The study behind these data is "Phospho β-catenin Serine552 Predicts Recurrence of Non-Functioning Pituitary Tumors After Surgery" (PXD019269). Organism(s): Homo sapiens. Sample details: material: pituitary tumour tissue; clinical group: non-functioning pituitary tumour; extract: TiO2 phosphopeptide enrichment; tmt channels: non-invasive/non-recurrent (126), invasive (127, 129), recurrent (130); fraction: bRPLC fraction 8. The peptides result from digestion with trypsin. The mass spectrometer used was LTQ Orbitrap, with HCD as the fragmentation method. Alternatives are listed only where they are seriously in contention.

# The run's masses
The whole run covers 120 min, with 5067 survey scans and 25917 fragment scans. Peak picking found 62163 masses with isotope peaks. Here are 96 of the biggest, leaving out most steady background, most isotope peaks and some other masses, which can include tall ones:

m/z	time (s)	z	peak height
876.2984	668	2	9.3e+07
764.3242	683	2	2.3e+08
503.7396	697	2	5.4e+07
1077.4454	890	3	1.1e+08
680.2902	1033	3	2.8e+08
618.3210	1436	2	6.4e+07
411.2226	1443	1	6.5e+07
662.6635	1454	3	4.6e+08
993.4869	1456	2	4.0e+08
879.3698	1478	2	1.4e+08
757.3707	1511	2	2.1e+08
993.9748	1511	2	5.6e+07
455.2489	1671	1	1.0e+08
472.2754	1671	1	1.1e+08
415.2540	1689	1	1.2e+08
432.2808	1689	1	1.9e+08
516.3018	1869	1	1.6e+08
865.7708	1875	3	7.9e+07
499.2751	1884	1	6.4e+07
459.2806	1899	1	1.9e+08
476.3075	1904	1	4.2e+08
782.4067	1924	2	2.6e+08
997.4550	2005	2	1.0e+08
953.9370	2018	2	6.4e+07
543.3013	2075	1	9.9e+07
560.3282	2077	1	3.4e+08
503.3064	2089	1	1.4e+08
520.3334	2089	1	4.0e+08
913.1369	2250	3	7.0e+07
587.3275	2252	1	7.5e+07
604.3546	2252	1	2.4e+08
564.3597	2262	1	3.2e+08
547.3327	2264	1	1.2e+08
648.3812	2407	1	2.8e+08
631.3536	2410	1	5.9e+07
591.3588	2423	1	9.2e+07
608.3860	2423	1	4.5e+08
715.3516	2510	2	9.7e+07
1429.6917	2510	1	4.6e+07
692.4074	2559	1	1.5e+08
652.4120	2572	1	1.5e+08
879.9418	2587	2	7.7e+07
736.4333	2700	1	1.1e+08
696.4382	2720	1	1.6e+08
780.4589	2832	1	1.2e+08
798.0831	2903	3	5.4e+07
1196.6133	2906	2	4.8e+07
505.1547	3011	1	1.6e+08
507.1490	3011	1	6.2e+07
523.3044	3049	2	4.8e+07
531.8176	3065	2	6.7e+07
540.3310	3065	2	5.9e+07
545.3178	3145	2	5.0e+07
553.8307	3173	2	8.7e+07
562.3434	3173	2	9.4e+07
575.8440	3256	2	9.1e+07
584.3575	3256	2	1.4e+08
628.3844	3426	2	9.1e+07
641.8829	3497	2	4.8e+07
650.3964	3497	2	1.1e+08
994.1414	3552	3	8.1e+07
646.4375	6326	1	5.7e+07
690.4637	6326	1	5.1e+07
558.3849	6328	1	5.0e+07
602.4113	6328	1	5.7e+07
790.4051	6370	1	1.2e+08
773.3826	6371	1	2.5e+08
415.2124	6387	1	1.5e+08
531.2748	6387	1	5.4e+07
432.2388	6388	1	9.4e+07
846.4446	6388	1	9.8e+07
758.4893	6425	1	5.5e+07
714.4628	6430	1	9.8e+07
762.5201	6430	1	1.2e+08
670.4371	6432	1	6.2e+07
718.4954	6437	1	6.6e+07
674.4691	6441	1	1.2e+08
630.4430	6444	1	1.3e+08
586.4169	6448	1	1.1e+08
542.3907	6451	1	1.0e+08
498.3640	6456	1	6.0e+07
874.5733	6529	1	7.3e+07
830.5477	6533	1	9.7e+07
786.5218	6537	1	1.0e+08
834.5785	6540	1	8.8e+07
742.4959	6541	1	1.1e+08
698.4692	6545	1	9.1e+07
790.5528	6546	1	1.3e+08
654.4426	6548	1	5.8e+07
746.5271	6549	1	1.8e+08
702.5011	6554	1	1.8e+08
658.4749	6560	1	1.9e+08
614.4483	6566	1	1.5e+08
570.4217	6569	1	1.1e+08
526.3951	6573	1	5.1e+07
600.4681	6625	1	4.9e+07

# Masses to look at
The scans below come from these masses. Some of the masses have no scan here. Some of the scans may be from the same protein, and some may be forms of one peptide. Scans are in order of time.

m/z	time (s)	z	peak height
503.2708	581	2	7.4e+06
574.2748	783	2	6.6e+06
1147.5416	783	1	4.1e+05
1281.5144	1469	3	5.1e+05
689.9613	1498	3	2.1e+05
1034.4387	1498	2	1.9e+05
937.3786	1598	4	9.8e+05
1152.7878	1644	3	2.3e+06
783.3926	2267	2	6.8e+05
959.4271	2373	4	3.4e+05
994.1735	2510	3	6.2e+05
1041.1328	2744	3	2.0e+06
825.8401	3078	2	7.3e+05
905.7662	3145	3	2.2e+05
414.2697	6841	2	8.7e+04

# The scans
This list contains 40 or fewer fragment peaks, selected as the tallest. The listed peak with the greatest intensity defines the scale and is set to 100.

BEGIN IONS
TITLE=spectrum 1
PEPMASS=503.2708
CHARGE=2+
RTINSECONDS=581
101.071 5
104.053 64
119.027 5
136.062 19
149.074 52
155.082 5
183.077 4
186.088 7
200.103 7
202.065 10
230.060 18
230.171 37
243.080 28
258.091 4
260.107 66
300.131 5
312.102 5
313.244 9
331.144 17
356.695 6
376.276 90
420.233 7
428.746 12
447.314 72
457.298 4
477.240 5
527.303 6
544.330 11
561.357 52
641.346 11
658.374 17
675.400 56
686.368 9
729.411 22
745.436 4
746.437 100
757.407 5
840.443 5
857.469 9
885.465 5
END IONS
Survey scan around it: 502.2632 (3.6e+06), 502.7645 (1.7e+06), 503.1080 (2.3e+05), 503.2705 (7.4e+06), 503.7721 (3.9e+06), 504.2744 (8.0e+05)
Proposed peptides:
- MQANNAK(tmt) - 99%
Protein: Large ribosomal subunit protein eL29 (RPL29, P47914)
Fragment assignments:
101.07  immonium Q
104.05  immonium M
186.09  int. AN
200.10  int. QA
230.17  intact tag
243.08  b2-NH3
260.11  b2
300.13  int. ANN
331.14  b3
376.28  y1
447.31  y2
544.33  y3-NH3
561.36  y3
658.37  y4-NH3
675.40  y4
729.41  y5-NH3
746.44  y5
857.47  y6-NH3

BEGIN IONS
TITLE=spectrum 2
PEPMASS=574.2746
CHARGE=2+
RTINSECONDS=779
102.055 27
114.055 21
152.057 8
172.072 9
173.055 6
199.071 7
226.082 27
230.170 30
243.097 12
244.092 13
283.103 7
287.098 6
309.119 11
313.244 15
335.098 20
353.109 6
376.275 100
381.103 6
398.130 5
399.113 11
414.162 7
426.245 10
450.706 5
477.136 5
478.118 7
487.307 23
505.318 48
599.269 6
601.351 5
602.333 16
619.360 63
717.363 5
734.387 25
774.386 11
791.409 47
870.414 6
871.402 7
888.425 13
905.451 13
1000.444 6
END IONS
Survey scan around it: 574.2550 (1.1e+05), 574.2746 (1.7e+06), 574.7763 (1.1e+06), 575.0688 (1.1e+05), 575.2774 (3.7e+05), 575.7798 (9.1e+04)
Proposed peptides:
- (ac)-AENGDNEK(tmt) - 99%
Protein: Lupus La protein (SSB, P05455)
Fragment assignments:
102.06  immonium E
114.06  b1
172.07  int. NG
173.06  int. GD
226.08  int. EN-H2O
230.17  intact tag
243.10  b2
244.09  int. EN
287.10  int. NGD
376.28  y1
414.16  b4
487.31  y2-H2O
505.32  y2
601.35  y3-H2O
602.33  y3-NH3
619.36  y3
717.36  y4-NH3
734.39  y4
774.39  y5-NH3
791.41  y5
888.43  y6-NH3
905.45  y6

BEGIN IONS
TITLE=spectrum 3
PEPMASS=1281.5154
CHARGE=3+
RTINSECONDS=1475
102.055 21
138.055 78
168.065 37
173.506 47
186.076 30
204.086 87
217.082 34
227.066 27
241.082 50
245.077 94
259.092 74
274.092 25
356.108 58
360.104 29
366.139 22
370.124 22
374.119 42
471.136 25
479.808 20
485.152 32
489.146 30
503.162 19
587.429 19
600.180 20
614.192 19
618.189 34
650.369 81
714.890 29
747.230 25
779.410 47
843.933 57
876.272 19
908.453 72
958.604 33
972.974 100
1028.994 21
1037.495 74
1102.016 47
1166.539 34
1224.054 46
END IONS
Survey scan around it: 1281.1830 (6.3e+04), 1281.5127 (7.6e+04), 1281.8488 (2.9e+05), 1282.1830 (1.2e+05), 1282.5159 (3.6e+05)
Proposed peptides:
- (tmt)-KK(tmt)NEPEDEEEEEEEEDEDEEEEDEDEE - 90%
Protein: High mobility group protein B2 (HMGB2, P26583)
Fragment assignments:
102.06  immonium E
217.08  int. ED-CO
227.07  int. ED-H2O
245.08  int. ED
259.09  y2-H2O
360.10  int. DED
374.12  y3-H2O
479.81  b4 2+
489.15  int. EDED
503.16  y4-H2O
618.19  y5-H2O
650.37  b7 2+
714.89  b8 2+
747.23  y6-H2O
779.41  b9 2+
843.93  b10 2+
876.27  y7-H2O
908.45  b11 2+
958.60  b4
972.97  b12 2+
1037.50  b13 2+
1102.02  b14 2+
1166.54  b15 2+
1224.05  b16 2+

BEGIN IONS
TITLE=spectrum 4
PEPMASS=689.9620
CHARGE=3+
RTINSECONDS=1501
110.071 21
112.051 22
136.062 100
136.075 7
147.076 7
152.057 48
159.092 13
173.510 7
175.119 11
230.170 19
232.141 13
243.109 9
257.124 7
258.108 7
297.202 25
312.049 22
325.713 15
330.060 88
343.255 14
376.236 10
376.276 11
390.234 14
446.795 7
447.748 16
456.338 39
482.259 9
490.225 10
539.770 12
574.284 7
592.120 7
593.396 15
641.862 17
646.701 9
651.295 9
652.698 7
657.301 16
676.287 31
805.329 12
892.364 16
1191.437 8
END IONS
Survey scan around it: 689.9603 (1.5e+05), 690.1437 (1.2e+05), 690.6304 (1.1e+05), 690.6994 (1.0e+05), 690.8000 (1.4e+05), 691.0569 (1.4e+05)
Proposed peptides:
- (tmt)-LIHGEDS(ph)DSEGEEEGR - 99%
Protein: (E3-independent) E2 ubiquitin-conjugating enzyme (UBE2O, Q9C0C9)
Fragment assignments:
110.07  immonium H
175.12  y1
230.17  intact tag
232.14  y2
297.20  b3 2+
325.71  b4 2+
343.26  b1
390.23  b5 2+
447.75  b6 2+
456.34  b2
482.26  b7-H3PO4 2+
490.23  y4
539.77  b8-H3PO4 2+
593.40  b3
657.30  parent-H3PO4 3+
676.29  y6
805.33  y7
892.36  y8
1191.44  y11-H3PO4

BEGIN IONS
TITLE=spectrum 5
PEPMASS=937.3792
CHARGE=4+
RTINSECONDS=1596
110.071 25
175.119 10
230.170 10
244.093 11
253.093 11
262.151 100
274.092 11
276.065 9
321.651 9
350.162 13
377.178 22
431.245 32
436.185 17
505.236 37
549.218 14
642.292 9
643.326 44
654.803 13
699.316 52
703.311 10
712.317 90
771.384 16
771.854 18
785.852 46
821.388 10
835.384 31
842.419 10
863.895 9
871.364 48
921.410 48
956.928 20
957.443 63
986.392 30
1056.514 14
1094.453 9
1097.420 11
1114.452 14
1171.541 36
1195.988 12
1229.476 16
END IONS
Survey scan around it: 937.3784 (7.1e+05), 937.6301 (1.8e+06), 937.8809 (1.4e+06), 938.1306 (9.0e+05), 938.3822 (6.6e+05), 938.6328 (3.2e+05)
Proposed peptides:
- (tmt)-SNPDQADVDHDFVGDAC(cam)DSDQDQDGDGHQDSR - 99%
Protein: Cartilage oligomeric matrix protein (COMP, P49747)
Fragment assignments:
110.07  immonium H
175.12  y1
230.17  intact tag
244.09  int. DQ
253.09  int. DH
262.15  y2
276.07  int. C(cam)D
321.65  y5 2+
350.16  y6 2+
377.18  y3
431.25  b2
436.19  y8 2+
505.24  y4
549.22  y10-NH3 2+
642.29  y5
643.33  b4
654.80  b10 2+
699.32  y6
703.31  b11-H2O 2+
712.32  b11 2+
771.38  b5
785.85  b12 2+
835.38  b13 2+
842.42  b6
863.90  b14 2+
871.36  y8
921.41  b15 2+
956.93  b16 2+
957.44  b7
986.39  y9
1056.51  b8
1094.45  b18 2+
1097.42  y10-NH3
1114.45  y10
1171.54  b9
1229.48  y11

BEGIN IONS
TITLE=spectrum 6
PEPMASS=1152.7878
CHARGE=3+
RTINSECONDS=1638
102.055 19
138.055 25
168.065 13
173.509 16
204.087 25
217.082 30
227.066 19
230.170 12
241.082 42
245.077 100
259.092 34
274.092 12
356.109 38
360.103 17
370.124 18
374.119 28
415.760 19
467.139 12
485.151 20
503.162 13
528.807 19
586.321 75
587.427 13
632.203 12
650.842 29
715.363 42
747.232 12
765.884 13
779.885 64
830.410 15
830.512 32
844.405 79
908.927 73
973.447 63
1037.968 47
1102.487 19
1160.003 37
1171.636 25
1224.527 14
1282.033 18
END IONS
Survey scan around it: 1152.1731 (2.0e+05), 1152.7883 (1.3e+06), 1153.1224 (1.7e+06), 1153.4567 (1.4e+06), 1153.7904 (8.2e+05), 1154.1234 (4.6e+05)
Compared with scan 3, the neutral mass is about 386.18 Da lighter. Moved by the same mass, divided by the ion's charge: that scan's b9 2+ to 586.32 (b6 2+ here), b10 2+ to 650.84 (b7 2+ here), b11 2+ to 715.36 (b8 2+ here), b12 2+ to 779.89 (b9 2+ here), b13 2+ to 844.41 (b10 2+ here).
Proposed peptides:
- (tmt)-K(tmt)NEPEDEEEEEEEEDEDEEEEDED - 99%
Protein: High mobility group protein B2 (HMGB2, P26583)
Fragment assignments:
102.06  immonium E
230.17  intact tag
241.08  int. EE-H2O
245.08  y2-H2O
259.09  int. EE
356.11  int. EDE-H2O
360.10  y3-H2O
374.12  int. EDE
415.76  b3 2+
503.16  int. EDEE
528.81  b5 2+
586.32  b6 2+
587.43  b1
650.84  b7 2+
715.36  b8 2+
747.23  y6-H2O
779.89  b9 2+
830.51  b3
844.41  b10 2+
908.93  b11 2+
973.45  b12 2+
1037.97  b13 2+
1102.49  b14 2+
1160.00  b15 2+
1171.64  b6
1224.53  b16 2+
1282.03  b17 2+

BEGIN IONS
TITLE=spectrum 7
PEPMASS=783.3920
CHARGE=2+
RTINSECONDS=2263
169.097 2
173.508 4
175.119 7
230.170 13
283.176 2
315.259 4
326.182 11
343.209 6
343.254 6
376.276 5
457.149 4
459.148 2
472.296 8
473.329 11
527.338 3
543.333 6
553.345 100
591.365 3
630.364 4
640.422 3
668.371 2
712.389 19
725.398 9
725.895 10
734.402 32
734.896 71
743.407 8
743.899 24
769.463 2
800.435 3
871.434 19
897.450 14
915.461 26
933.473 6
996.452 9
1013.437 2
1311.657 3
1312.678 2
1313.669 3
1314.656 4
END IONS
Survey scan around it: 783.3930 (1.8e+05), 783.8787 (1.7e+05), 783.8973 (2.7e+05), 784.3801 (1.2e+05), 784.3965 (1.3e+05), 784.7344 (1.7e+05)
Proposed peptides:
- (tmt)-LEASTS(ph)DPLPAR - 65%
- (tmt)-LEAST(ph)SDPLPAR - 30%
Protein: PH and SEC7 domain-containing protein 1 (PSD, A5PKW4)
Fragment assignments for the leading candidate:
169.10  int. PA
175.12  y1
230.17  intact tag
315.26  a1
326.18  y3-NH3
343.21  y3
343.25  b1
472.30  b2
543.33  b3
553.35  y5
630.36  b4
668.37  y6
734.40  parent-H3PO4 2+
800.44  b6-H3PO4
915.46  b7-H3PO4
1013.44  b7

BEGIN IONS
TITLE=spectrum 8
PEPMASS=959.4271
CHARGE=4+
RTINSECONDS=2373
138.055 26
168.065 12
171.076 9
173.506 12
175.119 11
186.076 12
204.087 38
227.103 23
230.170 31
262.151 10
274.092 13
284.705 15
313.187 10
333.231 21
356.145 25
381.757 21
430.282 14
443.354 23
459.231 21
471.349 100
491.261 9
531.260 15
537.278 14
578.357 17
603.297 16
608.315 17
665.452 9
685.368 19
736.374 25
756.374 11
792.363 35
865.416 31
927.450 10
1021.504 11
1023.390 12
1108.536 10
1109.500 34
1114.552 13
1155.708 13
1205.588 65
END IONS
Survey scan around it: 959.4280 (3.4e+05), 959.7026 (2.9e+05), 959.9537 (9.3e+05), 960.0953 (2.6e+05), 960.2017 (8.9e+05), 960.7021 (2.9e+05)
Proposed peptides:
- (tmt)-MHPEPSEPATGGAAELDC(cam)AQ(deam)EPGVEESAGDHGSAGR with an M+1 precursor - 25%
- (tmt)-GWRVM(ox)EQEEPTWRSDSVDTEDSGYGGEAEER with an M+2 precursor - 20%
- (tmt)-MHPEPSEPATGGAAELDC(cam)AQEPGVEESAGDHGSAGR with an M+2 precursor - 10%
- anything else - 45%
Protein: Dynein axonemal assembly factor 1 (DNAAF1, Q8NEP3), if the peptide is right
Fragment assignments for the leading candidate:
175.12  y1
230.17  intact tag
603.30  b9 2+
1205.59  b9

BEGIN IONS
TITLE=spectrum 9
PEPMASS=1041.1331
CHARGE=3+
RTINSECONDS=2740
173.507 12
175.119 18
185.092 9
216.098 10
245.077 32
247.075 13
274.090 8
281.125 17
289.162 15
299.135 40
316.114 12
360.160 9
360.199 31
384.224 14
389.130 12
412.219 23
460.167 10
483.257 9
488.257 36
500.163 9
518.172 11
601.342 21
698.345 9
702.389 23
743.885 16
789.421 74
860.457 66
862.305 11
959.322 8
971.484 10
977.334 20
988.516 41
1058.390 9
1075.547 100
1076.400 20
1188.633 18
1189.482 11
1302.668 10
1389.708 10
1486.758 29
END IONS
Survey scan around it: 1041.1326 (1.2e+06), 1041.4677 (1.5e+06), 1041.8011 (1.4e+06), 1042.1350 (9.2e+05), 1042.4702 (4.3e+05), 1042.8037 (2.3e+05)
Proposed peptides: none found

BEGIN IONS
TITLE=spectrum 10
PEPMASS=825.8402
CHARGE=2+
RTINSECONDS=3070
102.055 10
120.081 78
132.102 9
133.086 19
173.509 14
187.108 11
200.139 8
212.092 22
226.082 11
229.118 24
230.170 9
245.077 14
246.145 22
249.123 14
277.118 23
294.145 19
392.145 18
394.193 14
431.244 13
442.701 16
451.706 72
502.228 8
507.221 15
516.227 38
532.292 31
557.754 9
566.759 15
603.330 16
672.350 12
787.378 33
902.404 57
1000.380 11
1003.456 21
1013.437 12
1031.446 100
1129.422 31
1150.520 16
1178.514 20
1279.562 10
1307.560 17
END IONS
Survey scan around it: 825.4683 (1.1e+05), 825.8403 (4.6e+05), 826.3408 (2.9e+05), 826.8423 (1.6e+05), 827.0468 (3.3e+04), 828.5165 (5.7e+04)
Proposed peptides:
- (tmt)-GSGTAS(ph)DDEFENL - 99%
Protein: E3 ubiquitin-protein ligase HUWE1 (HUWE1, Q7Z6Z7)
Fragment assignments:
102.06  immonium E
120.08  immonium F
132.10  y1
229.12  y2-NH3
230.17  intact tag
245.08  int. DE
246.15  y2
249.12  int. EF-CO
277.12  int. EF
392.15  int. DEF
431.24  b3
532.29  b4
603.33  b5
672.35  b6-H3PO4
787.38  b7-H3PO4
902.40  b8-H3PO4
1000.38  b8
1031.45  b9-H3PO4
1129.42  b9
1178.51  b10-H3PO4
1307.56  b11-H3PO4

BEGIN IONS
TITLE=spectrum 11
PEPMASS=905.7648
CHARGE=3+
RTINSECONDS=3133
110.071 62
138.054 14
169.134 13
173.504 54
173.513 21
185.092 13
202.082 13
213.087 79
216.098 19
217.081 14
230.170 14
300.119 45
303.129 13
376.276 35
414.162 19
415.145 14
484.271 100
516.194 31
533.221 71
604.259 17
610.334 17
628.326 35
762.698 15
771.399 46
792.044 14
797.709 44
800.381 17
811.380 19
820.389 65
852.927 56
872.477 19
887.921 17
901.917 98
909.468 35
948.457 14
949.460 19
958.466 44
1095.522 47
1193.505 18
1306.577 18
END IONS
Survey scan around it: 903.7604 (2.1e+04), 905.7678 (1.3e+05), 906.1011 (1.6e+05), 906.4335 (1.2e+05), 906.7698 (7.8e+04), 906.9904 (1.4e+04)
Proposed peptides:
- (tmt)-GQS(ph)PQSSPDLPVHYIPVAPDSNT - 65%
- (tmt)-GQSPQSS(ph)PDLPVHYIPVAPDSNT - 10%
- (tmt)-GQSPQS(ph)SPDLPVHYIPVAPDSNT - 10%
Protein: C-X-C motif chemokine 16 (CXCL16, Q9H2A7)
Fragment assignments for the leading candidate:
110.07  immonium H
185.09  int. SP
202.08  int. SN
213.09  int. PD
216.10  y2-H2O
217.08  y2-NH3
230.17  intact tag
300.12  int. SPD
303.13  y3-H2O
414.16  int. PDSN
484.27  b3-H3PO4
516.19  y5-NH3
533.22  y5
604.26  y6
610.33  int. PVHYI
771.40  b13-H3PO4 2+
800.38  y8
811.38  b13-H2O 2+
820.39  b13 2+
852.93  b14-H3PO4 2+
901.92  b14 2+
909.47  b15-H3PO4 2+
949.46  b15-H2O 2+
958.47  b15 2+
1095.52  b9-H3PO4
1193.51  b9
1306.58  b10

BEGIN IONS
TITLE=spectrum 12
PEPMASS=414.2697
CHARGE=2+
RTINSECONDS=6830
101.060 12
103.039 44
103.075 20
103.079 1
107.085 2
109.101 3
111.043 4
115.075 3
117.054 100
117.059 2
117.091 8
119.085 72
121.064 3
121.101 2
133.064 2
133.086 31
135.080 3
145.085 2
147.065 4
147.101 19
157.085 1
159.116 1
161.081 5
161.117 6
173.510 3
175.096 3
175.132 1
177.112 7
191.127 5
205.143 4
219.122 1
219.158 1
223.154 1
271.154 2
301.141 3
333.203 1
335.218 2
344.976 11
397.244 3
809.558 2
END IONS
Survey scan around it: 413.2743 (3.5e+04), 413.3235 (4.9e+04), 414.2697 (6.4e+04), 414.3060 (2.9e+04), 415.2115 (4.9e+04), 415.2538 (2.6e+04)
Proposed peptides: unknown

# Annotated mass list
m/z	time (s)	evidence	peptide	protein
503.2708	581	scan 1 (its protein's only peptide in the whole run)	MQANNAK(tmt)	RPL29 (rests on one peptide)
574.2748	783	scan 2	(ac)-AENGDNEK(tmt)	SSB
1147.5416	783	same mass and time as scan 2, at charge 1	(ac)-AENGDNEK(tmt)	SSB
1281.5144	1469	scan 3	(tmt)-KK(tmt)NEPEDEEEEEEEEDEDEEEEDEDEE	HMGB2
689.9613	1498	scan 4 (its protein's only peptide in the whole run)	(tmt)-LIHGEDS(ph)DSEGEEEGR	UBE2O (rests on one peptide)
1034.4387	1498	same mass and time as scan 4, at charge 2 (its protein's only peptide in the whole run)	(tmt)-LIHGEDS(ph)DSEGEEEGR	UBE2O (rests on one peptide)
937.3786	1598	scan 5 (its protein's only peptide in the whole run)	(tmt)-SNPDQADVDHDFVGDAC(cam)DSDQDQDGDGHQDSR	COMP (rests on one peptide)
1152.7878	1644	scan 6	(tmt)-K(tmt)NEPEDEEEEEEEEDEDEEEEDED	HMGB2
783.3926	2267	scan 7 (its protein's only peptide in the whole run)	(tmt)-LEASTS(ph)DPLPAR (site uncertain)	PSD (rests on one peptide)
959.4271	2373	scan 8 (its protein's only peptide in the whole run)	(tmt)-MHPEPSEPATGGAAELDC(cam)AQ(deam)EPGVEESAGDHGSAGR with an M+1 precursor (only a guess)	DNAAF1, if the peptide is right (rests on one peptide)
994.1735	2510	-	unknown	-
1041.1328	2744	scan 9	unknown	-
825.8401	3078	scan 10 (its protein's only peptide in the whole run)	(tmt)-GSGTAS(ph)DDEFENL	HUWE1 (rests on one peptide)
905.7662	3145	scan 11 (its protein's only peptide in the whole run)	(tmt)-GQS(ph)PQSSPDLPVHYIPVAPDSNT (site uncertain)	CXCL16 (rests on one peptide)
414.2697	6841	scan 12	unknown	-

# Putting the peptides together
- Scans 3 and 6: 2 peptides of High mobility group protein B2 (HMGB2, P26583). These scans cover residues 183-209 of its 209 residues.